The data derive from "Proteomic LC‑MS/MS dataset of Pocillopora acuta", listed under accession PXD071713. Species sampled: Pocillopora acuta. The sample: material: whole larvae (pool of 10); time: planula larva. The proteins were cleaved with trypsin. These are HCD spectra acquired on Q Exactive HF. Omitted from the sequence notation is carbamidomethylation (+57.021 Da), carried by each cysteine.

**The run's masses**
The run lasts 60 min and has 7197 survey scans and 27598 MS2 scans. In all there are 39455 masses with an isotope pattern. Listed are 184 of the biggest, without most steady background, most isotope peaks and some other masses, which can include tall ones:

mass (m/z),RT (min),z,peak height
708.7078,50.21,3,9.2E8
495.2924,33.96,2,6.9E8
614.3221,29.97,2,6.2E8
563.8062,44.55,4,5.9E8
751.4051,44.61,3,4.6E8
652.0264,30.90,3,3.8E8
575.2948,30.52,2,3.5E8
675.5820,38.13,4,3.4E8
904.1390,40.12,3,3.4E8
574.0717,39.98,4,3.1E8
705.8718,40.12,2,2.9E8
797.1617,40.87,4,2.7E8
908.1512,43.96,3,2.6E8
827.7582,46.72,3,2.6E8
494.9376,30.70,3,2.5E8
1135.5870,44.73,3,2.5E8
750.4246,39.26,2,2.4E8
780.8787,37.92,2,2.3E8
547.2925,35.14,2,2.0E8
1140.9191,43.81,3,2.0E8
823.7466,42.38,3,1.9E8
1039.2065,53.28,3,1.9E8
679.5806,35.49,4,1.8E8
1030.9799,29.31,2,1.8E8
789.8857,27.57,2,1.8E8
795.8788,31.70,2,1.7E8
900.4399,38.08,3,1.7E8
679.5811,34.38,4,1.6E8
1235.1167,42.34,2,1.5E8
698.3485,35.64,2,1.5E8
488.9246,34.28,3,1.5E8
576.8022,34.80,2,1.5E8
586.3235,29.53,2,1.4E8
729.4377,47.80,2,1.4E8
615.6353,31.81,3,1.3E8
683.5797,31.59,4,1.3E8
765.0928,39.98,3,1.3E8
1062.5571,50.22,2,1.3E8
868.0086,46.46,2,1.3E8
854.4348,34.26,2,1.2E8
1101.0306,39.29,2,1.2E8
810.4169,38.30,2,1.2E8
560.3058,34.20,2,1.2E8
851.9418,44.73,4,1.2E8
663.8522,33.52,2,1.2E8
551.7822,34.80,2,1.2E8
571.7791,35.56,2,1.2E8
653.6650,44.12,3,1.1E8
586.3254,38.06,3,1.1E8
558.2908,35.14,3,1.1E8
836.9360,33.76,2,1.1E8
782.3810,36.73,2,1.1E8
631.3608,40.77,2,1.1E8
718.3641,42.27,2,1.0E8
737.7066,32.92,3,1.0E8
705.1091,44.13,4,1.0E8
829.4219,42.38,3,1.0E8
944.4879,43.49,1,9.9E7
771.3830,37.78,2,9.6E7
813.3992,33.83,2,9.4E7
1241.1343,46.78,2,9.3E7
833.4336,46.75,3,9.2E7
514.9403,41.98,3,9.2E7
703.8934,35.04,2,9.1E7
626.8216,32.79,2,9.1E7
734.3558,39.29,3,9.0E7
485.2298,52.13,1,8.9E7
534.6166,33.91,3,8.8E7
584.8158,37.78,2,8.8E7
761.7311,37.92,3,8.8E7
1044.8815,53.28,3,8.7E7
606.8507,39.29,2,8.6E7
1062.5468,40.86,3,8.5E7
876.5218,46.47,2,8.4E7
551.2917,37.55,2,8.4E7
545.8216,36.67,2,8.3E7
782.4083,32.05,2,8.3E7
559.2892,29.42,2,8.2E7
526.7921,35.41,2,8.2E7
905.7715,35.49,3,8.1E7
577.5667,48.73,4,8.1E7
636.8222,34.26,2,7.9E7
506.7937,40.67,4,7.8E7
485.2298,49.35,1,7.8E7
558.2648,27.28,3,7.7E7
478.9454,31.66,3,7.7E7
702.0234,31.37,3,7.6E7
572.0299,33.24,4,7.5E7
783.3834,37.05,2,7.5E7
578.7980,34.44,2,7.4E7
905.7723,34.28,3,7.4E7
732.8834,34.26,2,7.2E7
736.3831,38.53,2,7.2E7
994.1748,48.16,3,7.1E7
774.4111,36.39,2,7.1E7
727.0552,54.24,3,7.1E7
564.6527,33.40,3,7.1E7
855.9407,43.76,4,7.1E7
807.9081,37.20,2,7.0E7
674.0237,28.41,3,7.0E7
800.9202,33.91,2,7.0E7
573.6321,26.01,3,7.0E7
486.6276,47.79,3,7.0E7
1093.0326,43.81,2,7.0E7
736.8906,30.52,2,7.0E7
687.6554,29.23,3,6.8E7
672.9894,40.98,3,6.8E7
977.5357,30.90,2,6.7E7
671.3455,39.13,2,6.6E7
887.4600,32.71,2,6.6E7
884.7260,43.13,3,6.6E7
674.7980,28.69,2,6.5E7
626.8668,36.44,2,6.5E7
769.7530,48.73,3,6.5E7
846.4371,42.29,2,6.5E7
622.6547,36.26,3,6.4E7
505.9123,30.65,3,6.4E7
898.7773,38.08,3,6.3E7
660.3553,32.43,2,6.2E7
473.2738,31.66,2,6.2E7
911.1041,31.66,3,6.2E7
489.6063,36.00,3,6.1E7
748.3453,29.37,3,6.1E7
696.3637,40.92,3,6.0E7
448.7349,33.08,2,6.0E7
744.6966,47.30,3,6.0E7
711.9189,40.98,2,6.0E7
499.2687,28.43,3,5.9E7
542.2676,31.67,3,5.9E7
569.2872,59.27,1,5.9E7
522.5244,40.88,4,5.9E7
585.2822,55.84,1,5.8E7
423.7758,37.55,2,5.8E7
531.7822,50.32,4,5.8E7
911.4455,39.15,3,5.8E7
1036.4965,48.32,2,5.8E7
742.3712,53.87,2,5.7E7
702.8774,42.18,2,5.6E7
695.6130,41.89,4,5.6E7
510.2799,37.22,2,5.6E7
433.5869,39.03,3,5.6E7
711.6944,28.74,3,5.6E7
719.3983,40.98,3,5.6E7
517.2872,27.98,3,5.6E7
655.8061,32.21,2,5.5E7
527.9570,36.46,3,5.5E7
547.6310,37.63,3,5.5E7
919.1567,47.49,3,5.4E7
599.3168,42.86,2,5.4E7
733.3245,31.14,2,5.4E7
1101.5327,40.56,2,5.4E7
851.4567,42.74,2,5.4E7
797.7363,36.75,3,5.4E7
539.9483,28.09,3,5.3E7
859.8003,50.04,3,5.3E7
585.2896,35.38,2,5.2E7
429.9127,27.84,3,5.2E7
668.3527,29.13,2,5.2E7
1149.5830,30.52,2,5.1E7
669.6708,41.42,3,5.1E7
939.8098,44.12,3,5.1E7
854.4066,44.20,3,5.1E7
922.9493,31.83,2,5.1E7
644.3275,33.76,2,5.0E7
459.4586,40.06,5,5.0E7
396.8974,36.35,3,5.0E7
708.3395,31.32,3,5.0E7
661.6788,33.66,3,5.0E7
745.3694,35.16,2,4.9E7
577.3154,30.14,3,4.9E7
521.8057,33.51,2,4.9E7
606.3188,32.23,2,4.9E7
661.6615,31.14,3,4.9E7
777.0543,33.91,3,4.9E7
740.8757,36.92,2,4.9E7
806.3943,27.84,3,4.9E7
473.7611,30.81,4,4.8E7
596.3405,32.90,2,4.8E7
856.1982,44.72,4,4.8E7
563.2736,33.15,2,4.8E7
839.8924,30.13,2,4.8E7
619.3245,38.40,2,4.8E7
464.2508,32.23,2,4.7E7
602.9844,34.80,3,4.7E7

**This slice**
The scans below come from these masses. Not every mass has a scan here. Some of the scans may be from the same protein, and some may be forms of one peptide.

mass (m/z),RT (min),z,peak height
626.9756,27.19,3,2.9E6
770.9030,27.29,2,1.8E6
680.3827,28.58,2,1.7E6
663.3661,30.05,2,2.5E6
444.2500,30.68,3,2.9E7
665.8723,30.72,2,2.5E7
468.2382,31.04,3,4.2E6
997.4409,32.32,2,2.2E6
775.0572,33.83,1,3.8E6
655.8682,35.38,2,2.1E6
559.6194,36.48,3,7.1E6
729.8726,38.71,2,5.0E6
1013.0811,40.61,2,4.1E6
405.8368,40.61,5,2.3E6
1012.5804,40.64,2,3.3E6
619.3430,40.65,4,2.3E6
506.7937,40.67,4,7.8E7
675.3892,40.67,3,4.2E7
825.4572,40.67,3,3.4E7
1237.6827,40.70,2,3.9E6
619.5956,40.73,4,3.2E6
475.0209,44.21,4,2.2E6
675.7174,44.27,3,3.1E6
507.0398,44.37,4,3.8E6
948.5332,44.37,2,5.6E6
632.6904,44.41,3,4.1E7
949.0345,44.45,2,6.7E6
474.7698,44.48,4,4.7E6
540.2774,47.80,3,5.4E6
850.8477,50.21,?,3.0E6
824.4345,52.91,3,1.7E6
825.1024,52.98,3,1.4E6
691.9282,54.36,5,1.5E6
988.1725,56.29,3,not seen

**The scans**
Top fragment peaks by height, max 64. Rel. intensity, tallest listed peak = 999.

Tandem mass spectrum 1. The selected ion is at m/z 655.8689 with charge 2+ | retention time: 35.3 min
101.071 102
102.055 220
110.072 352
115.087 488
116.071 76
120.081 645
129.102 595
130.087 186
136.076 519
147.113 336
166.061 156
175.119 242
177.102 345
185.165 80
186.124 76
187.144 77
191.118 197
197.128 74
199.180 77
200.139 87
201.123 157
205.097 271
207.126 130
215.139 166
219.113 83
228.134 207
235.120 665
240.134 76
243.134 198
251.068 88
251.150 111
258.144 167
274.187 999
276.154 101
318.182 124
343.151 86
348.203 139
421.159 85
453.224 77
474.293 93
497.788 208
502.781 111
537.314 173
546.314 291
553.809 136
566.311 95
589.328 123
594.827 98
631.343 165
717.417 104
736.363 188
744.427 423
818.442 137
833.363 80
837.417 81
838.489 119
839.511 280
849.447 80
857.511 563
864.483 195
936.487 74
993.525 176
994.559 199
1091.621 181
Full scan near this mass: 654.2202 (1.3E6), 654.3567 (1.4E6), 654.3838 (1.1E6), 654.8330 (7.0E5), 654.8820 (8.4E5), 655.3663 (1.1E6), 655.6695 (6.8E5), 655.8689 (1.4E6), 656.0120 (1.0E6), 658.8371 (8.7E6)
Candidate: AFPHLLIEDVR with an M+1 precursor (confidence 99%)
Protein: hydroxymethylbilane synthase (PMEA_00023092, A0AAU9XFK0, Pocillopora meandrina)
Annotation:
102.055: imm E
110.072: imm H
120.081: imm F
175.119: y(1)
191.118: a(2)
219.113: b(2)
274.187: y(2)
348.203: internal PHL
453.224: b(4)
497.788: y(8)²⁺
537.314: y(9)-H2O²⁺
546.314: y(9)²⁺
566.311: b(5)
631.343: y(5)
744.427: y(6)
857.511: y(7)
1091.621: y(9)

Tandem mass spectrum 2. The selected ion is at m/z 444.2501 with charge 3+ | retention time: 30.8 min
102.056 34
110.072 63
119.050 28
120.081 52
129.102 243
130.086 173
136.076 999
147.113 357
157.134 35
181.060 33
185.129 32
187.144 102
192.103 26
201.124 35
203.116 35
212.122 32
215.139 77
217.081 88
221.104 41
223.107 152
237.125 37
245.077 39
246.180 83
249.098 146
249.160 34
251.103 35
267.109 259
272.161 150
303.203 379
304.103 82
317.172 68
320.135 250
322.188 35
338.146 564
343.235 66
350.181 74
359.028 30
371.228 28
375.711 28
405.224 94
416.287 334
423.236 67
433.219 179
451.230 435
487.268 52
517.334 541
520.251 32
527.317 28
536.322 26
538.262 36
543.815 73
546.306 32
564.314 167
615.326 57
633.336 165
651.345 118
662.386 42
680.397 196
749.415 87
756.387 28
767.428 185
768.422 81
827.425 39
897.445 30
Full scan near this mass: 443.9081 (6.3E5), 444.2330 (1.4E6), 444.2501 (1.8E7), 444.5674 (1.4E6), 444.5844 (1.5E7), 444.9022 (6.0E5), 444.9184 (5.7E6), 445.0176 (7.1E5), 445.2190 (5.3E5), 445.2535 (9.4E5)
Candidate: EHALLSYTLGVK (confidence 99%)
Protein: Elongation factor 1-alpha (EF1-alpha, Q2V085, Pocillopora damicornis)
Annotation:
102.056: a(1)
110.072: imm H
129.102: y(1)-H2O
130.086: y(1)-NH3
136.076: imm Y
147.113: y(1)
157.134: internal AL-CO
185.129: internal AL
187.144: internal TL-CO
201.124: internal LS
215.139: internal TL
223.107: internal SY-CO
246.180: y(2)
249.098: b(2)-H2O
251.103: internal SY
267.109: b(2)
272.161: internal TLG
303.203: y(3)
317.172: b(6)-H2O²⁺
320.135: b(3)-H2O
322.188: internal HAL
338.146: b(3)
371.228: internal TLGV
416.287: y(4)
423.236: a(4)
433.219: b(4)-H2O
451.230: b(4)
517.334: y(5)
536.322: a(5)
546.306: b(5)-H2O
564.314: b(5)
633.336: b(6)-H2O
651.345: b(6)
662.386: y(6)-H2O
680.397: y(6)
749.415: y(7)-H2O
767.428: y(7)
897.445: b(8)-H2O

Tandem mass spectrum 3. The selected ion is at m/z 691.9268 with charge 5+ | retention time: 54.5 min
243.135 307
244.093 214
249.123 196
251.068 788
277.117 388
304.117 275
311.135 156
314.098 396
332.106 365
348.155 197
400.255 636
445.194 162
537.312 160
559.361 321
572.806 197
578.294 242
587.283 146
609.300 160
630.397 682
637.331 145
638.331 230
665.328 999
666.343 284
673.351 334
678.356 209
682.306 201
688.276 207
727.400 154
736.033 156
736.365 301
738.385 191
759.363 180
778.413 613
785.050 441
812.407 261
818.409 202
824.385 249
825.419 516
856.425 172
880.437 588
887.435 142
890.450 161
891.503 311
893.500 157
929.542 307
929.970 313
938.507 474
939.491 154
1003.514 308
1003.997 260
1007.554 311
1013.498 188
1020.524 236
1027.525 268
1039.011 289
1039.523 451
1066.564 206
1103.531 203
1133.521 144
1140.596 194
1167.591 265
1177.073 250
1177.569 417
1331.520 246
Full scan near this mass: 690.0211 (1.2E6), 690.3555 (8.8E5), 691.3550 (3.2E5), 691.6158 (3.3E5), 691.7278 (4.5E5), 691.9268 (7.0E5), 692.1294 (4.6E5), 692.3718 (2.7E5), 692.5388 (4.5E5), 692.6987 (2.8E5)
Candidate: DSELNEQADVFEAFVHMAFEHDLLEHPGVK with an M+2 precursor (confidence 90%)
Protein: Uncharacterized protein (PMEA_00009144, A0AAU9WPE0, Pocillopora meandrina)
Annotation:
304.117: a(3)
314.098: b(3)-H2O
332.106: b(3)
348.155: internal FEA
400.255: y(4)
445.194: b(4)
537.312: y(5)
572.806: y(10)²⁺
587.283: y(15)³⁺
637.331: y(11)²⁺
688.276: b(6)
736.033: y(19)³⁺
736.365: y(19)³⁺+i
785.050: y(20)³⁺
856.425: y(22)³⁺
880.437: y(15)²⁺
929.970: y(16)²⁺
1003.514: y(17)²⁺
1007.554: y(9)
1039.011: y(18)²⁺
1103.531: y(19)²⁺
1177.073: y(20)²⁺
1177.569: y(20)²⁺+i

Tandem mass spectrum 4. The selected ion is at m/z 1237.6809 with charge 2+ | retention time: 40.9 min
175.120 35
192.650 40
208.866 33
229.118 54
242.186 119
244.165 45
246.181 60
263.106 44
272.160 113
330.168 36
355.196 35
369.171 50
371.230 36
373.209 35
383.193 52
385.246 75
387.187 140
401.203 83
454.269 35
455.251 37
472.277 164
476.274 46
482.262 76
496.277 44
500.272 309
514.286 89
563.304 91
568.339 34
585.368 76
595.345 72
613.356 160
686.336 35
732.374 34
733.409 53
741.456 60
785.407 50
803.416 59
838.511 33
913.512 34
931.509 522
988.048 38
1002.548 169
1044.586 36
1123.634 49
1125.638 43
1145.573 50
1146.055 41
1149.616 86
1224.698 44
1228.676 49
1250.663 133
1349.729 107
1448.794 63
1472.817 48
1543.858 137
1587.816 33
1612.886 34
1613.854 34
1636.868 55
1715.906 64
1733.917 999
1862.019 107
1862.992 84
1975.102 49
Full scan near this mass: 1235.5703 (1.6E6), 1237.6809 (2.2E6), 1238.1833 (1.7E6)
Candidate: VETGILKPGMVVTFAPTGLSTEVK (confidence 99%)
Protein: Elongation factor 1-alpha (EF1-alpha, Q2V085, Pocillopora damicornis)
Annotation:
229.118: b(2)
242.186: internal LK
246.181: y(2)
272.160: internal TGI
330.168: b(3)
369.171: b(4)-H2O
385.246: internal TGIL
387.187: b(4)
401.203: internal ETGI
472.277: a(5)
476.274: y(4)
482.262: b(5)-H2O
500.272: b(5)
563.304: y(5)
595.345: b(6)-H2O
613.356: b(6)
733.409: y(7)
741.456: b(7)
838.511: b(8)
931.509: y(9)
988.048: y(19)²⁺
1002.548: y(10)
1044.586: y(20)²⁺
1123.634: y(22)²⁺
1125.638: b(11)
1149.616: y(11)
1224.698: b(12)
1228.676: parent-H2O²⁺
1250.663: y(12)
1349.729: y(13)
1448.794: y(14)
1472.817: b(14)
1543.858: b(15)
1636.868: y(16)
1715.906: y(17)-H2O
1733.917: y(17)
1862.019: y(18)
1975.102: y(19)

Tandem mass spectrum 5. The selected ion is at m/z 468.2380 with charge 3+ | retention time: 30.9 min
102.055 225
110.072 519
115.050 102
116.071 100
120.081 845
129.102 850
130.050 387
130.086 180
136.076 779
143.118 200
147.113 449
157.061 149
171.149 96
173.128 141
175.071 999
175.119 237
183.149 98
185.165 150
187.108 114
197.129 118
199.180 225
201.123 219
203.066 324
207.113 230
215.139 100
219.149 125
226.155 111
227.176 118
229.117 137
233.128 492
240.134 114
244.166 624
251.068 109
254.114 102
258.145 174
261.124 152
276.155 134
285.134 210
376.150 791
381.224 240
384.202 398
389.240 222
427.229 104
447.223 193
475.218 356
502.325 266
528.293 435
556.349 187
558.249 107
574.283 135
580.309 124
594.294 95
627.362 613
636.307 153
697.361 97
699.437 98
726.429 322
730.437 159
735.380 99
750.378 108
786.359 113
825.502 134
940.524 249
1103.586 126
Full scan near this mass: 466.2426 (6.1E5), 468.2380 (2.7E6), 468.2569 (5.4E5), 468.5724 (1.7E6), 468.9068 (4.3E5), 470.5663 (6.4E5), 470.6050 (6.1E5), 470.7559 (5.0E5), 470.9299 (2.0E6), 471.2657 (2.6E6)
Candidate: DSPYDVVVFHPK (confidence 99%)
Protein: hydroxymethylbilane synthase (PMEA_00023092, A0AAU9XFK0, Pocillopora meandrina)
Annotation:
110.072: imm H
120.081: imm F
129.102: y(1)-H2O
130.086: y(1)-NH3
136.076: imm Y
147.113: y(1)
175.071: a(2)
203.066: b(2)
226.155: y(2)-H2O
233.128: internal PY-CO
244.166: y(2)
261.124: internal PY
285.134: internal FH
376.150: internal PYD
381.224: y(3)
384.202: internal VFH
475.218: internal PYDV
528.293: y(4)
574.283: internal PYDVV
627.362: y(5)
726.429: y(6)
825.502: y(7)
940.524: y(8)
1103.586: y(9)

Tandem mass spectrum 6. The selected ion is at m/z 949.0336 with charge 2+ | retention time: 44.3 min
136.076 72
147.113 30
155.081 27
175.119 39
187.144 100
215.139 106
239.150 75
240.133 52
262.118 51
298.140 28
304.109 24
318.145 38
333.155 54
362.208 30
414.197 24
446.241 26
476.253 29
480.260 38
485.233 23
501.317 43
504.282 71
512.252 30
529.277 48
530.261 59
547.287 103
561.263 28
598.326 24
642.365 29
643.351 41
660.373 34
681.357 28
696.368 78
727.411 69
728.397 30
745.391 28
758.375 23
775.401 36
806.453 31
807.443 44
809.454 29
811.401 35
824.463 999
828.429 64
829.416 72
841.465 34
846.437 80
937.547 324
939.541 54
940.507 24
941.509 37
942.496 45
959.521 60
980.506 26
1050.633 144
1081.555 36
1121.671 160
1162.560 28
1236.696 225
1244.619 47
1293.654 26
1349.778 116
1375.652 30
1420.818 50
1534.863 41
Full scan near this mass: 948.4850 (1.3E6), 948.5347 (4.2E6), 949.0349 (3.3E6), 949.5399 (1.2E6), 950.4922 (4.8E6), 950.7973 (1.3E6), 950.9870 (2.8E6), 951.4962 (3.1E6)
Candidate: TLFNALDAILPPERPTK with an M+1 precursor (confidence 99%)
Protein: Elongation factor 1-alpha (EF1-alpha, Q2V085, Pocillopora damicornis)
Annotation:
147.113: y(1)
187.144: a(2)
215.139: b(2)
262.118: internal FN
333.155: internal FNA
362.208: b(3)
414.197: internal NALD
446.241: internal LFNA
476.253: b(4)
480.260: internal PPER
501.317: y(4)
529.277: b(5)-H2O
530.261: b(5)-NH3
547.287: b(5)
642.365: b(6)-H2O
643.351: b(6)-NH3
660.373: b(6)
727.411: y(6)
758.375: b(7)-NH3
775.401: b(7)
806.453: y(7)-H2O
807.443: y(7)-NH3
824.463: y(7)
828.429: b(8)-H2O
829.416: b(8)-NH3
841.465: y(15)²⁺
846.437: b(8)
937.547: y(8)
941.509: b(9)-H2O
942.496: b(9)-NH3
959.521: b(9)
1050.633: y(9)
1121.671: y(10)
1236.696: y(11)
1349.778: y(12)
1420.818: y(13)
1534.863: y(14)

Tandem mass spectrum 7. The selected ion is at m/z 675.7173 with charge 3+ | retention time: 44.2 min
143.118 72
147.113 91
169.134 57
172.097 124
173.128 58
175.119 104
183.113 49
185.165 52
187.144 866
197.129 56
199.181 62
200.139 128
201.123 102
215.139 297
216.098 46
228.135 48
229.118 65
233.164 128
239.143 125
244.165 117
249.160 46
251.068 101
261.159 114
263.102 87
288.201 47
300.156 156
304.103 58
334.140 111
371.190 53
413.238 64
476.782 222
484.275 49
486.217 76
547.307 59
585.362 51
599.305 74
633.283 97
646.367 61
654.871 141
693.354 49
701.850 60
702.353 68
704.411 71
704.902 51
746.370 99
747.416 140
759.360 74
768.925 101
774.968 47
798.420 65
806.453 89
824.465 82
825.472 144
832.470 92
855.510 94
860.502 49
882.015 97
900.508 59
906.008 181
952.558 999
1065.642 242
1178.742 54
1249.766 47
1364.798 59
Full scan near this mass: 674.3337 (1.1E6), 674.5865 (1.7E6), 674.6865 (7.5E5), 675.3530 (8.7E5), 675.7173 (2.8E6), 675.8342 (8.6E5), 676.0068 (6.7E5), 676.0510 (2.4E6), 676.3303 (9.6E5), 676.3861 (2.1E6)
Candidate: TLFN(deam)ALDAILPPERPTKK (confidence 98%)
Protein: Elongation factor 1-alpha (EF1-alpha, Q2V085, Pocillopora damicornis)
Annotation:
147.113: y(1)
187.144: a(2)
197.129: b(2)-H2O
201.123: internal LD-CO
215.139: b(2)
229.118: internal LD
233.164: internal LF-CO
261.159: internal LF
263.102: internal FN(deam)
300.156: internal N(deam)AL
334.140: internal FN(deam)A
371.190: internal ALDA
413.238: internal LDAI
476.782: y(8)²⁺
759.360: b(7)-NH3
774.968: y(14)²⁺
832.470: y(15)²⁺
855.510: y(7)
906.008: y(16)²⁺
952.558: y(8)
1065.642: y(9)
1249.766: y(11)
1364.798: y(12)

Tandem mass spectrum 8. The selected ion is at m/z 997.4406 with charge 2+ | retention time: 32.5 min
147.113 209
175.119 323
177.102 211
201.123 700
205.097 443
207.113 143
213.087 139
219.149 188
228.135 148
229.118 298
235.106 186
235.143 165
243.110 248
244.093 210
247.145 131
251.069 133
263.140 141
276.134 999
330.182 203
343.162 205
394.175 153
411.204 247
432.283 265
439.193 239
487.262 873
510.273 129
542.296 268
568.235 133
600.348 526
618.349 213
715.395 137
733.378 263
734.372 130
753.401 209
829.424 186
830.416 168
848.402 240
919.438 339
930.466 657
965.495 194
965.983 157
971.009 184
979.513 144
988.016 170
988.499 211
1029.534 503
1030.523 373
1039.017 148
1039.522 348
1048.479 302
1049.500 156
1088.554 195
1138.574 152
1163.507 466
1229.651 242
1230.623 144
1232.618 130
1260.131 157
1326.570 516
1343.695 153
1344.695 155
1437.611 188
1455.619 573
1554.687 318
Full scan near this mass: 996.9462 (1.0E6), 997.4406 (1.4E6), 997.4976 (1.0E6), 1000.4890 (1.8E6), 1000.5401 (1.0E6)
Candidate: GFAYVEYDEADDADTALK with an M+1 precursor (confidence 99%)
Protein: RRM domain-containing protein (pdam_00000535, A0A3M6TXZ5, Pocillopora damicornis)
Annotation:
147.113: y(1)
177.102: a(2)
205.097: b(2)
276.134: b(3)
411.204: a(4)
432.283: y(4)
439.193: b(4)
618.349: y(6)
733.378: y(7)
848.402: y(8)
919.438: y(9)
1048.479: y(10)
1163.507: y(11)
1326.570: y(12)
1437.611: y(13)-H2O
1455.619: y(13)
1554.687: y(14)

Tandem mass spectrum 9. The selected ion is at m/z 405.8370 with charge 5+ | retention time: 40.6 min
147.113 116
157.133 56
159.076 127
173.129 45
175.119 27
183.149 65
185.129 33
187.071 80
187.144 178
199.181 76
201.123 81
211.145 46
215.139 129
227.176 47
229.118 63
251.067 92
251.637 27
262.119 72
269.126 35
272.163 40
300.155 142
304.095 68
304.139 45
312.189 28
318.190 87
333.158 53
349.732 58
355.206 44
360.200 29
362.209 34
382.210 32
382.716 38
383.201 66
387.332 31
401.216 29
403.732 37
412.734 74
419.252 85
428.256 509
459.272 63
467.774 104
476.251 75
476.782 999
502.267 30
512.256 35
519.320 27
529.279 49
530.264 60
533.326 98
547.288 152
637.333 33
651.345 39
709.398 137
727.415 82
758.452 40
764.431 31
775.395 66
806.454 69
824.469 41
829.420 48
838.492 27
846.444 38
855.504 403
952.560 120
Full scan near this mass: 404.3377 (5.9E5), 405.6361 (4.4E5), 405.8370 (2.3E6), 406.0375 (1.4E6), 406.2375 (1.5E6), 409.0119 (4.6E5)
Candidate: TLFNALDAILPPERPTKK with an M+1 precursor (confidence 99%)
Protein: Elongation factor 1-alpha (EF1-alpha, Q2V085, Pocillopora damicornis)
Annotation:
147.113: y(1)
157.133: internal AL-CO
159.076: internal DA-CO
183.149: internal LP-CO
185.129: internal AL
187.071: internal DA
187.144: a(2)
199.181: internal IL-CO
201.123: internal LD-CO
211.145: internal LP
215.139: b(2)
227.176: internal IL
229.118: internal LD
262.119: internal FN
300.155: internal ALD
318.190: y(8)³⁺
333.158: internal FNA
355.206: internal RPT
362.209: b(3)
383.201: internal PER
419.252: y(7)-H2O²⁺
428.256: y(7)²⁺
467.774: y(8)-H2O²⁺
476.251: b(4)
476.782: y(8)²⁺
529.279: b(5)-H2O
530.264: b(5)-NH3
533.326: y(9)²⁺
547.288: b(5)
709.398: internal PERPTK
758.452: y(6)
775.395: b(7)
846.444: b(8)
855.504: y(7)
952.560: y(8)

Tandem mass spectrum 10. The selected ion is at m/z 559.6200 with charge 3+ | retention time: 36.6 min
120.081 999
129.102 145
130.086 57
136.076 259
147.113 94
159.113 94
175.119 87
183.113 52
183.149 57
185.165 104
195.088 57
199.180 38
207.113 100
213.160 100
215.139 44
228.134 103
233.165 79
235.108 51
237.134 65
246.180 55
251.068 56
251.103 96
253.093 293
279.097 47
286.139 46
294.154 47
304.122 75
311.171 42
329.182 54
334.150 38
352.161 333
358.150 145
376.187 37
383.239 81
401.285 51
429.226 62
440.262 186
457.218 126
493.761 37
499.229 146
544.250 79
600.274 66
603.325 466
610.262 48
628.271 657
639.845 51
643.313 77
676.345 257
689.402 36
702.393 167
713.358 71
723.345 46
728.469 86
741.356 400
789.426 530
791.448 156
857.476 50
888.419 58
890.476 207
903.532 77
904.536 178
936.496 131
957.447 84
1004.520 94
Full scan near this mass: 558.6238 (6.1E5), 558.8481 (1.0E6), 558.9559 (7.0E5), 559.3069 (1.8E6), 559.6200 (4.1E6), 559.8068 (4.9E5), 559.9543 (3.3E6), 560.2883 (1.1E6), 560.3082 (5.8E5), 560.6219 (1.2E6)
Candidate: DHVFEIFSVYGHVK (confidence 99%)
Protein: RRM domain-containing protein (pdam_00000535, A0A3M6TXZ5, Pocillopora damicornis)
Annotation:
120.081: imm F
129.102: y(1)-H2O
130.086: y(1)-NH3
136.076: imm Y
147.113: y(1)
195.088: internal GH
207.113: internal FS-CO
235.108: internal FS
237.134: internal HV
246.180: y(2)
253.093: b(2)
294.154: internal GHV
334.150: b(3)-H2O
352.161: b(3)
358.150: internal YGH
376.187: internal VFE
383.239: y(3)
440.262: y(4)
457.218: internal VYGH
499.229: b(4)
600.274: a(5)
603.325: y(5)
610.262: b(5)-H2O
628.271: b(5)
702.393: y(6)
713.358: a(6)
723.345: b(6)-H2O
741.356: b(6)
789.426: y(7)
888.419: b(7)
936.496: y(8)
957.447: b(8)-H2O

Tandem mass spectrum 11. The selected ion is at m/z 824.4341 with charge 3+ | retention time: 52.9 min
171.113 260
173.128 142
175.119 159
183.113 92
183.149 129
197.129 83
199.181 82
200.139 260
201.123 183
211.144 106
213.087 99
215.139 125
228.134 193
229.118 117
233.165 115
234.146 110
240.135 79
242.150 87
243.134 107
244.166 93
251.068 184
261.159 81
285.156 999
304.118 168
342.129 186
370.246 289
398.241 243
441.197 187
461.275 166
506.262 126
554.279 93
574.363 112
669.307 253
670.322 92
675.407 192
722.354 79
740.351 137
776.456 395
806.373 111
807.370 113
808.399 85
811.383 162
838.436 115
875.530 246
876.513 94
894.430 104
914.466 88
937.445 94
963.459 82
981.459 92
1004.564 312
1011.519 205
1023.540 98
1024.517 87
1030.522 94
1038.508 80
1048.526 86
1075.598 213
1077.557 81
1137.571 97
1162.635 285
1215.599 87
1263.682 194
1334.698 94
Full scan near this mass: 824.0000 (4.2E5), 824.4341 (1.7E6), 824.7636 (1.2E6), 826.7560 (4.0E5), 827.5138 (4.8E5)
Candidate: AVNIPDEVLDAATSAEVTTLNLSK (confidence 99%)
Protein: Ig-like domain-containing protein (pdam_00005341, A0A3M6U365, Pocillopora damicornis)
Annotation:
171.113: b(2)
173.128: internal VT-CO
183.113: internal VT-H2O
183.149: internal IP-CO
197.129: internal TL-H2O
200.139: internal NI-CO
201.123: internal VT
211.144: internal IP
213.087: internal PD
215.139: internal TL
228.134: internal NI
229.118: internal EV
234.146: y(2)
285.156: b(3)
342.129: internal PDE
370.246: a(4)
398.241: b(4)
441.197: internal PDEV
461.275: y(4)
574.363: y(5)
669.307: internal PDEVLD
675.407: y(6)
776.456: y(7)
838.436: b(8)
875.530: y(8)
1004.564: y(9)
1048.526: b(10)-H2O
1075.598: y(10)
1137.571: b(11)
1162.635: y(11)
1263.682: y(12)
1334.698: y(13)

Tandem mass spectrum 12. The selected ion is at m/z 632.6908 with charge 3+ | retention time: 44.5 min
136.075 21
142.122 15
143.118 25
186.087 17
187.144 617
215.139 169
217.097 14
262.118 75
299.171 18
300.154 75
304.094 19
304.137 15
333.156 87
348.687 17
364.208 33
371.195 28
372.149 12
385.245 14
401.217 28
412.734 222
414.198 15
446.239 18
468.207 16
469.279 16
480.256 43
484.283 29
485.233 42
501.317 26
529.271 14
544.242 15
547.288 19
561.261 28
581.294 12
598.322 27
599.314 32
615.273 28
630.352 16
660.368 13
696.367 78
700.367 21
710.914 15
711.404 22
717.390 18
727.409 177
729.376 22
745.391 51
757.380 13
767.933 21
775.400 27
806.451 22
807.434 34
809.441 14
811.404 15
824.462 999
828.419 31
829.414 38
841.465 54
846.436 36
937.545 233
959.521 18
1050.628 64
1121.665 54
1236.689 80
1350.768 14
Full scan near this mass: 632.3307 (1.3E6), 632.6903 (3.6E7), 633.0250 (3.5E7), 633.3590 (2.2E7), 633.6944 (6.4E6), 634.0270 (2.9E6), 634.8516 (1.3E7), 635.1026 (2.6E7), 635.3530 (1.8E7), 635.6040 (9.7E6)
Against scan 7, this peptide measures about 129.08 Da lighter. Recurring here: scan 7's b(2). Moved by the same mass, divided by the ion's charge: scan 7's y(15)²⁺ to 767.933 (y(14)²⁺ here), y(16)²⁺ to 841.465 (y(15)²⁺ here).
Candidate: TLFNALDAILPPERPTK (confidence 99%)
Protein: Elongation factor 1-alpha (EF1-alpha, Q2V085, Pocillopora damicornis)
Annotation:
186.087: internal NA
187.144: a(2)
215.139: b(2)
262.118: internal FN
299.171: internal NAL
300.154: internal ALD
333.156: internal FNA
364.208: y(6)²⁺
371.195: internal ALDA
412.734: y(7)²⁺
414.198: internal NALD
446.239: internal LFNA
469.279: y(8)²⁺
480.256: internal PPER
484.283: y(4)-NH3
501.317: y(4)
529.271: b(5)-H2O
547.288: b(5)
630.352: y(5)
660.368: b(6)
710.914: y(13)²⁺
727.409: y(6)
757.380: b(7)-H2O
767.933: y(14)²⁺
775.400: b(7)
806.451: y(7)-H2O
807.434: y(7)-NH3
824.462: y(7)
828.419: b(8)-H2O
829.414: b(8)-NH3
841.465: y(15)²⁺
846.436: b(8)
937.545: y(8)
959.521: b(9)
1050.628: y(9)
1121.665: y(10)
1236.689: y(11)

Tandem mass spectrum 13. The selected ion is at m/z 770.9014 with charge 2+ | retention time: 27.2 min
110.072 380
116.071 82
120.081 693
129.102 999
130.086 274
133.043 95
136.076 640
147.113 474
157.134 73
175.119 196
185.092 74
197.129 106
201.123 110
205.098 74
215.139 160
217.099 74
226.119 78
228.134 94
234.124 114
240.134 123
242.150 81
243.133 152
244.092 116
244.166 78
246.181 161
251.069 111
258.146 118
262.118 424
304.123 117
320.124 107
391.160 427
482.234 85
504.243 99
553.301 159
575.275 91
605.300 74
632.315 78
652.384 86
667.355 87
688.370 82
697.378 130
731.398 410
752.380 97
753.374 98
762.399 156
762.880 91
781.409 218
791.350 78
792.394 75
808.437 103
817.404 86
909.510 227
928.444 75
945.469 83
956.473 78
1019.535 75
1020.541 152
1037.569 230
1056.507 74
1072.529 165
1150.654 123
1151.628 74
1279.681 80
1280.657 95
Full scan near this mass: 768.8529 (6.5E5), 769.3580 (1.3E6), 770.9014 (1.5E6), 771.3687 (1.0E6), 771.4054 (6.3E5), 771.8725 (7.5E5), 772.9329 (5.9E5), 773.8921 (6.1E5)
Candidate: FNEIQKEVSGYVK (confidence 99%)
Protein: Elongation factor 1-alpha (EF1-alpha, Q2V085, Pocillopora damicornis)
Annotation:
120.081: imm F
129.102: y(1)-H2O
130.086: y(1)-NH3
136.076: imm Y
147.113: y(1)
215.139: internal EI-CO
234.124: a(2)
240.134: internal KE-H2O
242.150: internal IQ
243.133: internal EI
244.092: internal NE
246.181: y(2)
258.146: internal KE
262.118: b(2)
391.160: b(3)
504.243: b(4)
553.301: y(5)
632.315: b(5)
688.370: y(12)-H2O²⁺
697.378: y(12)²⁺
762.399: parent-NH3²⁺
781.409: y(7)
909.510: y(8)
1019.535: y(9)-H2O
1020.541: y(9)-NH3
1037.569: y(9)
1150.654: y(10)
1279.681: y(11)

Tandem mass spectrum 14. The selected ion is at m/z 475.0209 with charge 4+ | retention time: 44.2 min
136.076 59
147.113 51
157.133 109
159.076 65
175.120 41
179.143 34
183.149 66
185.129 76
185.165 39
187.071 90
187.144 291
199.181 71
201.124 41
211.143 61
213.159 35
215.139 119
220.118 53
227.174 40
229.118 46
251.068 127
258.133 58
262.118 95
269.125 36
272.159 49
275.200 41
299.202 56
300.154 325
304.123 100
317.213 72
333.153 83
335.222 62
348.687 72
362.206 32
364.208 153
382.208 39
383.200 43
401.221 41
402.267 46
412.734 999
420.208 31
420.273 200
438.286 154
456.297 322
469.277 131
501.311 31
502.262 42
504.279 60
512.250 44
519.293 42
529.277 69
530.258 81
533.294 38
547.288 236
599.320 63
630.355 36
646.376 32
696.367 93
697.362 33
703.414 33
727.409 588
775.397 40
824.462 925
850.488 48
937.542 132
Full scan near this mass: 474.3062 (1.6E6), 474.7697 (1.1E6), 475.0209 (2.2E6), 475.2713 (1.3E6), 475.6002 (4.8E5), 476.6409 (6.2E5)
Candidate: TLFNALDAILPPERPTK with an M+1 precursor (confidence 99%)
Protein: Elongation factor 1-alpha (EF1-alpha, Q2V085, Pocillopora damicornis)
Annotation:
147.113: y(1)
157.133: internal AL-CO
159.076: internal DA-CO
183.149: internal LP-CO
185.129: internal AL
187.071: internal DA
187.144: a(2)
199.181: internal IL-CO
201.124: internal LD-CO
211.143: internal LP
215.139: b(2)
227.174: internal IL
229.118: internal LD
262.118: internal FN
300.154: internal ALD
333.153: internal FNA
362.206: b(3)
364.208: y(6)²⁺
383.200: internal PER
412.734: y(7)²⁺
469.277: y(8)²⁺
501.311: y(4)
519.293: a(5)
529.277: b(5)-H2O
530.258: b(5)-NH3
547.288: b(5)
630.355: y(5)
727.409: y(6)
775.397: b(7)
824.462: y(7)
937.542: y(8)

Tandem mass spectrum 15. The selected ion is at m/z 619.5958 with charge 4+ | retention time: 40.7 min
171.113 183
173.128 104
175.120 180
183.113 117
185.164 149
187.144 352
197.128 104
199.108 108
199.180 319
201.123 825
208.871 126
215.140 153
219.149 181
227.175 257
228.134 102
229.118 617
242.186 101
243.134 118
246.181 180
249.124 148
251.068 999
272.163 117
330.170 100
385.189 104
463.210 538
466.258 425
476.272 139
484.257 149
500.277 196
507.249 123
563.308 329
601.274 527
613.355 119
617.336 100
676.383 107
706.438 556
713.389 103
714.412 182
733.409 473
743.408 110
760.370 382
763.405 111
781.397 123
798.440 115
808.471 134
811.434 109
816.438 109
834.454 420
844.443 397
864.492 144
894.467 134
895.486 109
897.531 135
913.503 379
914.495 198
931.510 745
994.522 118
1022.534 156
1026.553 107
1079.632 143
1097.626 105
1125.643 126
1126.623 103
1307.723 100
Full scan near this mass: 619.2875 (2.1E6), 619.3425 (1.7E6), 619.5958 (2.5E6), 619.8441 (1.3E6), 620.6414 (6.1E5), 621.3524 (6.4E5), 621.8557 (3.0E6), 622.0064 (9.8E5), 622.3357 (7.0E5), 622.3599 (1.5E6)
Candidate: VETGILKPGMVVTFAPTGLSTEVK with an M+1 precursor (confidence 99%)
Protein: Elongation factor 1-alpha (EF1-alpha, Q2V085, Pocillopora damicornis)
Annotation:
201.123: a(2)
229.118: b(2)
246.181: y(2)
330.170: b(3)
385.189: internal PGMV
466.258: y(9)²⁺
476.272: y(4)
484.257: internal PGMVV
500.277: b(5)
563.308: y(5)
613.355: b(6)
676.383: y(6)
733.409: y(7)
816.438: y(8)-H2O
834.454: y(8)
913.503: y(9)-H2O
914.495: y(9)-NH3
931.510: y(9)
1026.553: b(10)
1125.643: b(11)
1307.723: b(13)-H2O

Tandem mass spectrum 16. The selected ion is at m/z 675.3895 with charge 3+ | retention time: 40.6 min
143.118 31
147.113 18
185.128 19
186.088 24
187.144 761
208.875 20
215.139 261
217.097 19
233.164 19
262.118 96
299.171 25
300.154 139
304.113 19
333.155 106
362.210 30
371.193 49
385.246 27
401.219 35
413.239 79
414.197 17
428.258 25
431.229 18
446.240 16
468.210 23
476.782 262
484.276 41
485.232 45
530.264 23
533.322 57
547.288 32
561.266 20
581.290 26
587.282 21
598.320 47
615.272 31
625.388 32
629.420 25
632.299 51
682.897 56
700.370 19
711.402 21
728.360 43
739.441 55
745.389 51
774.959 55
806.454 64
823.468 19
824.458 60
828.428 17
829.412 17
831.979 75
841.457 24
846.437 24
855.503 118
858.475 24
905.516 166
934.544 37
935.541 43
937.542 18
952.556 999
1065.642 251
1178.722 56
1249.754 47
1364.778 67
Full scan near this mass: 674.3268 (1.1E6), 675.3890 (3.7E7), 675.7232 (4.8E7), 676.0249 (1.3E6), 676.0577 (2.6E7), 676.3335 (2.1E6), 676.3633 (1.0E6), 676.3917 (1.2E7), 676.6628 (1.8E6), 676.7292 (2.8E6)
Against scan 7, this peptide measures about 0.98 Da lighter. Shared peaks include scan 7's y(1), y(7), y(8), y(8)²⁺, y(9), y(11), y(12) and y(14)²⁺. Moved by the same mass, divided by the ion's charge: that scan's y(15)²⁺ to 831.979, y(16)²⁺ to 905.516.
Candidate: TLFNALDAILPPERPTKK (confidence 99%)
Protein: Elongation factor 1-alpha (EF1-alpha, Q2V085, Pocillopora damicornis)
Annotation:
147.113: y(1)
185.128: internal AL
186.088: internal NA
187.144: a(2)
215.139: b(2)
262.118: internal FN
299.171: internal NAL
300.154: internal ALD
333.155: internal FNA
362.210: b(3)
371.193: internal ALDA
413.239: internal LDAI
414.197: internal NALD
428.258: y(7)²⁺
446.240: internal LFNA
476.782: y(8)²⁺
530.264: b(5)-NH3
533.322: y(9)²⁺
547.288: b(5)
625.388: y(11)²⁺
682.897: y(12)²⁺
739.441: y(13)²⁺
774.959: y(14)²⁺
823.468: y(15)-NH3²⁺
828.428: b(8)-H2O
829.412: b(8)-NH3
831.979: y(15)²⁺
846.437: b(8)
855.503: y(7)
905.516: y(16)²⁺
934.544: y(8)-H2O
935.541: y(8)-NH3
952.556: y(8)
1065.642: y(9)
1178.722: y(10)
1249.754: y(11)
1364.778: y(12)

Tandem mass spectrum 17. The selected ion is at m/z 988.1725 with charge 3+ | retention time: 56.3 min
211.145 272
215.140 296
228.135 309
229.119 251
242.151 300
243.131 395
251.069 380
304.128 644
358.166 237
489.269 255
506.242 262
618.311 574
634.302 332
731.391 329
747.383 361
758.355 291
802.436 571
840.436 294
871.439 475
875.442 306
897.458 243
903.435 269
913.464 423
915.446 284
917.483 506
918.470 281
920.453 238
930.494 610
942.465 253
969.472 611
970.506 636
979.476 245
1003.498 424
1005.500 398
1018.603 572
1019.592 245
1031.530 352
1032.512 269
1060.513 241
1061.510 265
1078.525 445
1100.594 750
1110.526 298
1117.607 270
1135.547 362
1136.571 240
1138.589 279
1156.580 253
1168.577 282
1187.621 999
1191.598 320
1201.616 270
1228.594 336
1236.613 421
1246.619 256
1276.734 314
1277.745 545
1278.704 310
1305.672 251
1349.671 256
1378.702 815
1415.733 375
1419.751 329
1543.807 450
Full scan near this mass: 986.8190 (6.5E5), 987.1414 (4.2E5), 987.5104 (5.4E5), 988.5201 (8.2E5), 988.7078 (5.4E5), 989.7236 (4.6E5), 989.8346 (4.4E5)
Candidate: AAQSLSELDYLVQGADLSGIQAIENDLK with an M+1 precursor (confidence 80%); alternatively AAQSLSELDYLVQ(deam)GADLSGIQAIENDLK (confidence 5%)
Protein: Conserved oligomeric Golgi complex subunit 5 (PMEA_00005026, A0AAU9WEC4, Pocillopora meandrina)
Annotation, taking the likeliest candidate:
358.166: b(4)
489.269: y(4)
618.311: y(5)
731.391: y(6)
802.436: y(7)
913.464: y(8)-NH3
915.446: b(9)
930.494: y(8)
1060.513: b(10)-H2O
1061.510: b(10)-H2O+i
1078.525: b(10)
1100.594: y(10)
1187.621: y(11)
1191.598: b(11)
1415.733: y(13)
1543.807: y(15)

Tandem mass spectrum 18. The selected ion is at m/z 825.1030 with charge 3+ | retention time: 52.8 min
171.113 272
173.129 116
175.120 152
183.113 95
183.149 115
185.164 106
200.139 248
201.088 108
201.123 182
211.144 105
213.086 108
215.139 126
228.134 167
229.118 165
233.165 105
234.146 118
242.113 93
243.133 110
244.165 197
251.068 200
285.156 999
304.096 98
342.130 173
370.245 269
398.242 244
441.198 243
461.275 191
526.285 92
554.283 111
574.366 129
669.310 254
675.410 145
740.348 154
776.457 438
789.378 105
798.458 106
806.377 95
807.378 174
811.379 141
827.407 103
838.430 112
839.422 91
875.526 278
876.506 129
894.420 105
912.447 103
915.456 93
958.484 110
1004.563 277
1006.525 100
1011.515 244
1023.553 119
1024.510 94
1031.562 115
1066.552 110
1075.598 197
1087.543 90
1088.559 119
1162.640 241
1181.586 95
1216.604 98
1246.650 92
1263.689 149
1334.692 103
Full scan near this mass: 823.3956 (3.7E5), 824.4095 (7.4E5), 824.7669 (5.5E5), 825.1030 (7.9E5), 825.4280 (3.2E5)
Candidate: AVNIPDEVLDAATSAEVTTLNLSK with an M+2 precursor (confidence 99%)
Protein: Ig-like domain-containing protein (pdam_00005341, A0A3M6U365, Pocillopora damicornis)
Annotation:
171.113: b(2)
234.146: y(2)
285.156: b(3)
342.130: internal PDE
370.245: a(4)
398.242: b(4)
441.198: internal PDEV
461.275: y(4)
554.283: internal PDEVL
574.366: y(5)
669.310: internal PDEVLD
675.410: y(6)
776.457: y(7)
838.430: b(8)
875.526: y(8)
1004.563: y(9)
1066.552: b(10)
1075.598: y(10)
1162.640: y(11)
1246.650: y(12)-NH3
1263.689: y(12)
1334.692: y(13)

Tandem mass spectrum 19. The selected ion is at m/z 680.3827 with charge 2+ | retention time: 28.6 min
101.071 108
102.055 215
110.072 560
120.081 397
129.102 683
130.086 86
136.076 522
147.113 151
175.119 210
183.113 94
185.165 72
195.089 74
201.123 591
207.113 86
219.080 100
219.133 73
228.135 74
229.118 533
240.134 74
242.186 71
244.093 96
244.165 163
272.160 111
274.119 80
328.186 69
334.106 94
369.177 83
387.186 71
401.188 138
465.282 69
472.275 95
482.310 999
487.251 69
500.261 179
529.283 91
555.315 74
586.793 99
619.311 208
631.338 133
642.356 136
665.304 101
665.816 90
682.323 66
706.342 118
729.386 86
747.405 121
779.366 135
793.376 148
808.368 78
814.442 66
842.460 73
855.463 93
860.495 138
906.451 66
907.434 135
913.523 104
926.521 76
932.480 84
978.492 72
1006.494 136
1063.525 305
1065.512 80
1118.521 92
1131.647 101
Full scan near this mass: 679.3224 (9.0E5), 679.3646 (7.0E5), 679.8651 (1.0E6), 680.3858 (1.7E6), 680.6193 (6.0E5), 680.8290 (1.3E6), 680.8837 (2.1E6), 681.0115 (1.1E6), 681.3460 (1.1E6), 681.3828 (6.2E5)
Compared with scan 4, this peptide measures about 1114.60 Da lighter. The peaks in common include scan 4's b(2) and b(4). Moved by the same mass: that scan's y(17) to 619.311 (y(6) here), y(18) to 747.405 (y(7) here), y(19) to 860.495 (y(8) here).
Candidate: VETGILKPGM(ox)VVT (confidence 70%); alternatively VETGILKP(ox)GMVVT (confidence 30%)
Protein: Elongation factor 1-alpha (EF1-alpha, Q2V085, Pocillopora damicornis)
Annotation, taking the likeliest candidate:
102.055: y(1)-H2O
201.123: a(2)
219.133: y(2)
229.118: b(2)
272.160: internal TGI
369.177: b(4)-H2O
387.186: b(4)
401.188: internal PGM(ox)V
555.315: y(6)-CH4SO
619.311: y(6)
747.405: y(7)
860.495: y(8)
1131.647: y(11)

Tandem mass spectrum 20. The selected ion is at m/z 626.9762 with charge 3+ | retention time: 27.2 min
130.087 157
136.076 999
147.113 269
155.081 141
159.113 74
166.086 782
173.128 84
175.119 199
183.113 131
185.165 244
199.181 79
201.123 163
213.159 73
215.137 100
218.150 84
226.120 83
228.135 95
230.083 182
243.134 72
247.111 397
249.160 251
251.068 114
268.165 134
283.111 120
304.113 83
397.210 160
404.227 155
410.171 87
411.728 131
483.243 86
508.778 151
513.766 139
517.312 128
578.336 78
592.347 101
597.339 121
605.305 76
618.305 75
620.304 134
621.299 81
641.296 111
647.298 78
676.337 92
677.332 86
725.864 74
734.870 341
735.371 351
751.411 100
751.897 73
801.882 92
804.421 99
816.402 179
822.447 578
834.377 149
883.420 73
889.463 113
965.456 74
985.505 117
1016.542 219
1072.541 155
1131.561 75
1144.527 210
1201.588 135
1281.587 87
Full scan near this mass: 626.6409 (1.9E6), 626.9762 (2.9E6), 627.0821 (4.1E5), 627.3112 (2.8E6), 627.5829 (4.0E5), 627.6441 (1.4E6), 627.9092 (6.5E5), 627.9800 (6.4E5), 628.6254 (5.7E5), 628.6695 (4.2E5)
Candidate: VM(ox)YPGLESYPQHELAK with an M+1 precursor (confidence 90%)
Protein: cystathionine gamma-lyase (PMEA_00006801, A0AAU9WFW6, Pocillopora meandrina)
Annotation:
130.087: y(1)-NH3
136.076: imm Y
147.113: y(1)
155.081: internal PG
183.113: b(2)-CH4SO
201.123: y(2)-NH3
215.137: internal LE-CO
218.150: y(2)
226.120: internal PQ
243.134: internal LE
247.111: b(2)
268.165: internal PGL
397.210: internal PGLE
410.171: b(3)
411.728: y(7)²⁺
597.339: y(5)
605.305: parent-CH4SO³⁺
676.337: internal PQHELA
677.332: b(6)
725.864: y(13)-H2O²⁺
734.870: y(13)²⁺
735.371: y(13)²⁺+i
816.402: y(14)²⁺
822.447: y(7)
985.505: y(8)
1072.541: y(9)
1201.588: y(10)
1281.587: b(11)

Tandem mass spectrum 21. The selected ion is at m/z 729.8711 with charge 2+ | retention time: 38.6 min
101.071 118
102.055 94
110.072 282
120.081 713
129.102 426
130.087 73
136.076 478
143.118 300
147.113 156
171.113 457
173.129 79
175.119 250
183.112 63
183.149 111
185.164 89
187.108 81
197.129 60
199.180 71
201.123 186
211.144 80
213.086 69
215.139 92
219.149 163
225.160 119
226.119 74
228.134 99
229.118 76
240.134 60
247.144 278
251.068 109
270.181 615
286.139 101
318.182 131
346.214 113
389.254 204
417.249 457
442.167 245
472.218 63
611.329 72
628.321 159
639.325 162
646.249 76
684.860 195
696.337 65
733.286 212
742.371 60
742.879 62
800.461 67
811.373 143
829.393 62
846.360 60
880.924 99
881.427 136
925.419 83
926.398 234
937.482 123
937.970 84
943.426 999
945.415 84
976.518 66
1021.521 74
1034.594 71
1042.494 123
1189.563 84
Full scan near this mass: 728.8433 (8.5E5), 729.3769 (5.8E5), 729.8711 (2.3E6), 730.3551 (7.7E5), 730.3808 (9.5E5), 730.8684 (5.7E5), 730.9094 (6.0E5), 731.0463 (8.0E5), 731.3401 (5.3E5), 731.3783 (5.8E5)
Candidate: AVVFVPISGFHGDN (confidence 99%)
Protein: Elongation factor 1-alpha (EF1-alpha, Q2V085, Pocillopora damicornis)
Annotation:
110.072: imm H
120.081: imm F
143.118: a(2)
171.113: b(2)
173.129: internal IS-CO
183.112: internal IS-H2O
183.149: internal PI-CO
197.129: internal VP
201.123: internal IS
211.144: internal PI
219.149: internal VF-CO
247.144: internal VF
270.181: b(3)
346.214: internal VVF
389.254: a(4)
417.249: b(4)
442.167: y(4)
472.218: y(9)²⁺
639.325: internal PISGFH
733.286: y(7)
925.419: y(9)-H2O
926.398: y(9)-NH3
943.426: y(9)
1042.494: y(10)
1189.563: y(11)

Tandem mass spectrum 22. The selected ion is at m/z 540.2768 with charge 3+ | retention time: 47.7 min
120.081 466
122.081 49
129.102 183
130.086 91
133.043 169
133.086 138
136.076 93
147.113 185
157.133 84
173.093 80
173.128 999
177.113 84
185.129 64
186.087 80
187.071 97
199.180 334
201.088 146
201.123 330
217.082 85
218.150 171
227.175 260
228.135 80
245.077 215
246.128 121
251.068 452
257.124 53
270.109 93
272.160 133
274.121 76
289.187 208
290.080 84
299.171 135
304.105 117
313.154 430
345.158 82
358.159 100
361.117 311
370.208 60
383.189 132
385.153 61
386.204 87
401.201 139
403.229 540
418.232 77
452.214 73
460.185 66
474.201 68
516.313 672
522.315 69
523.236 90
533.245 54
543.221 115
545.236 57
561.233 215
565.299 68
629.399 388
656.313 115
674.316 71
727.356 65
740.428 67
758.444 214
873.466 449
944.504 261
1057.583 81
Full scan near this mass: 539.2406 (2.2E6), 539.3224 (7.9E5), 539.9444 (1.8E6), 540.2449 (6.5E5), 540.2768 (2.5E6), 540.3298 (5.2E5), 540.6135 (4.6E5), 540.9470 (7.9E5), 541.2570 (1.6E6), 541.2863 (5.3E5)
Candidate: SIAECLADELINAAK with an M+1 precursor (confidence 90%)
Protein: Small ribosomal subunit protein uS7 domain-containing protein (pdam_00010671, A0A3M6T723, Pocillopora damicornis)
Annotation:
129.102: y(1)-H2O
130.086: y(1)-NH3
133.043: imm C(cam)
147.113: y(1)
157.133: internal IA-CO
173.093: internal AE-CO
173.128: a(2)
185.129: internal IA
186.087: internal NA
187.071: internal AD
199.180: internal LI-CO
201.088: internal AE
201.123: b(2)
217.082: internal DE-CO
218.150: y(2)
227.175: internal LI
228.135: internal IN
245.077: internal DE
246.128: internal CL-CO
257.124: internal NAA
272.160: b(3)
274.121: internal CL
289.187: y(3)
290.080: internal EC
299.171: internal INA
345.158: internal CLA
358.159: internal DEL
361.117: internal AEC
370.208: internal INAA
383.189: b(4)-H2O
386.204: y(4)-NH3
401.201: b(4)
403.229: y(4)
460.185: internal CLAD
474.201: internal IAEC
516.313: y(5)
543.221: b(5)-H2O
561.233: b(5)
629.399: y(6)
674.316: b(6)
740.428: y(7)-H2O
758.444: y(7)
873.466: y(8)
944.504: y(9)
1057.583: y(10)

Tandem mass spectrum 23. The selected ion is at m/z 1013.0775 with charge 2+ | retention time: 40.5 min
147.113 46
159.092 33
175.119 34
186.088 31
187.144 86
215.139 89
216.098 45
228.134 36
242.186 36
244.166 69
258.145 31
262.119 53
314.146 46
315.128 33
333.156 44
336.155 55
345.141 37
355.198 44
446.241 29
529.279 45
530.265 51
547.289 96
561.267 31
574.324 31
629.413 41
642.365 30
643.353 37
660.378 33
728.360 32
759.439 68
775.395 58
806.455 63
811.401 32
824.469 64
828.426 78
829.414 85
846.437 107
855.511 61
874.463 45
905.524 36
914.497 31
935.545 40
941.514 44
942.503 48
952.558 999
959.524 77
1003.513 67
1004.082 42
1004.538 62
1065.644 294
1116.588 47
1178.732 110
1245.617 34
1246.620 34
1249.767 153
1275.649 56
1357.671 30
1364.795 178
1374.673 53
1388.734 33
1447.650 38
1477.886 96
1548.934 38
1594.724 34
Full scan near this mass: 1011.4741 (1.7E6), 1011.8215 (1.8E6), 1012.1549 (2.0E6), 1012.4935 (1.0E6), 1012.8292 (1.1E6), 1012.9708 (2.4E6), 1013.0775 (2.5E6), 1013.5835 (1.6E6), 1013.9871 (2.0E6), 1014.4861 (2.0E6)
Candidate: TLFNALDAILPPERPTKK with an M+1 precursor (confidence 99%)
Protein: Elongation factor 1-alpha (EF1-alpha, Q2V085, Pocillopora damicornis)
Annotation:
147.113: y(1)
186.088: internal NA
187.144: a(2)
215.139: b(2)
262.119: internal FN
333.156: internal FNA
446.241: internal LFNA
529.279: b(5)-H2O
530.265: b(5)-NH3
547.289: b(5)
629.413: y(5)
642.365: b(6)-H2O
643.353: b(6)-NH3
660.378: b(6)
775.395: b(7)
828.426: b(8)-H2O
829.414: b(8)-NH3
846.437: b(8)
855.511: y(7)
905.524: y(16)²⁺
935.545: y(8)-NH3
941.514: b(9)-H2O
942.503: b(9)-NH3
952.558: y(8)
959.524: b(9)
1004.082: parent-NH3²⁺
1065.644: y(9)
1178.732: y(10)
1249.767: y(11)
1364.795: y(12)
1477.886: y(13)
1548.934: y(14)

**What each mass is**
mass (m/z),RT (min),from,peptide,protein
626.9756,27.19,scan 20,VM(ox)YPGLESYPQHELAK with an M+1 precursor,cystathionine gamma-lyase (A0AAU9WFW6)
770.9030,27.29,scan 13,FNEIQKEVSGYVK,EF1-alpha
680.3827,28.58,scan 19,VETGILKPGM(ox)VVT (site uncertain),EF1-alpha
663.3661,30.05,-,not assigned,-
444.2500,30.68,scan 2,EHALLSYTLGVK,EF1-alpha
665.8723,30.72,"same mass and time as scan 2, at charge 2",EHALLSYTLGVK,EF1-alpha
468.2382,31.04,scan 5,DSPYDVVVFHPK,hydroxymethylbilane synthase (A0AAU9XFK0)
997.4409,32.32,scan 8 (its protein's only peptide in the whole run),GFAYVEYDEADDADTALK with an M+1 precursor,RRM domain-containing protein (A0A3M6TXZ5) (rests on one peptide)
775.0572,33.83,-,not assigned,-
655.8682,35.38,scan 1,AFPHLLIEDVR with an M+1 precursor,hydroxymethylbilane synthase (A0AAU9XFK0)
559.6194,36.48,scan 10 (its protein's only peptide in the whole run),DHVFEIFSVYGHVK,RRM domain-containing protein (A0A3M6TXZ5) (rests on one peptide)
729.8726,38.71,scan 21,AVVFVPISGFHGDN,EF1-alpha
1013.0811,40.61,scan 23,TLFNALDAILPPERPTKK with an M+1 precursor,EF1-alpha
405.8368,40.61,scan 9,TLFNALDAILPPERPTKK with an M+1 precursor,EF1-alpha
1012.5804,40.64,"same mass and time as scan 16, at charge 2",TLFNALDAILPPERPTKK,EF1-alpha
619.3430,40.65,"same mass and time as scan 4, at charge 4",VETGILKPGMVVTFAPTGLSTEVK,EF1-alpha
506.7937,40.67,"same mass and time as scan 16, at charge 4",TLFNALDAILPPERPTKK,EF1-alpha
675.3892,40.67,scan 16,TLFNALDAILPPERPTKK,EF1-alpha
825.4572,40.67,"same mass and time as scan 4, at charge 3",VETGILKPGMVVTFAPTGLSTEVK,EF1-alpha
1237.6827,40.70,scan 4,VETGILKPGMVVTFAPTGLSTEVK,EF1-alpha
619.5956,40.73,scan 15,VETGILKPGMVVTFAPTGLSTEVK with an M+1 precursor,EF1-alpha
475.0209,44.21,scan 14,TLFNALDAILPPERPTK with an M+1 precursor,EF1-alpha
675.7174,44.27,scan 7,TLFN(deam)ALDAILPPERPTKK,EF1-alpha
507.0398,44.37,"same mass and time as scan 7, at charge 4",TLFN(deam)ALDAILPPERPTKK,EF1-alpha
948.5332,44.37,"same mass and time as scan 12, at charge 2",TLFNALDAILPPERPTK,EF1-alpha
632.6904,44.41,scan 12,TLFNALDAILPPERPTK,EF1-alpha
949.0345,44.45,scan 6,TLFNALDAILPPERPTK with an M+1 precursor,EF1-alpha
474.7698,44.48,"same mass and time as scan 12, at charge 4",TLFNALDAILPPERPTK,EF1-alpha
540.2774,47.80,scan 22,SIAECLADELINAAK with an M+1 precursor,Small ribosomal subunit protein uS7 domain-containing protein (A0A3M6T723)
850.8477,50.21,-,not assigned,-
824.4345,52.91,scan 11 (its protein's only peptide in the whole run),AVNIPDEVLDAATSAEVTTLNLSK,Ig-like domain-containing protein (A0A3M6U365) (rests on one peptide)
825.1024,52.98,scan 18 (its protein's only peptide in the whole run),AVNIPDEVLDAATSAEVTTLNLSK with an M+2 precursor,Ig-like domain-containing protein (A0A3M6U365) (rests on one peptide)
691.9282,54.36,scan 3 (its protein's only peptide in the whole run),DSELNEQADVFEAFVHMAFEHDLLEHPGVK with an M+2 precursor,Uncharacterized protein (A0AAU9WPE0) (rests on one peptide)
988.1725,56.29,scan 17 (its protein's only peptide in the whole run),AAQSLSELDYLVQGADLSGIQAIENDLK with an M+1 precursor (uncertain),Conserved oligomeric Golgi complex subunit 5 (A0AAU9WEC4) (rests on one peptide)

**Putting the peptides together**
- Scans 1 and 5: 2 peptides of hydroxymethylbilane synthase (PMEA_00023092, A0AAU9XFK0, Pocillopora meandrina). These scans cover residues 104-115 and 144-154 of its 351 residues.
- Scans 2, 4, 6, 7, 9, 12, 13, 14, 15, 16, 19, 21 and 23: 7 peptides of Elongation factor 1-alpha (EF1-alpha, Q2V085, Pocillopora damicornis). These scans cover residues 135-146, 167-179, 187-200, 227-244 and 267-290 of its 462 residues.
- Scans 8 and 10: 2 peptides of RRM domain-containing protein (pdam_00000535, A0A3M6TXZ5, Pocillopora damicornis). These scans cover residues 229-242 and 257-274 of its 370 residues.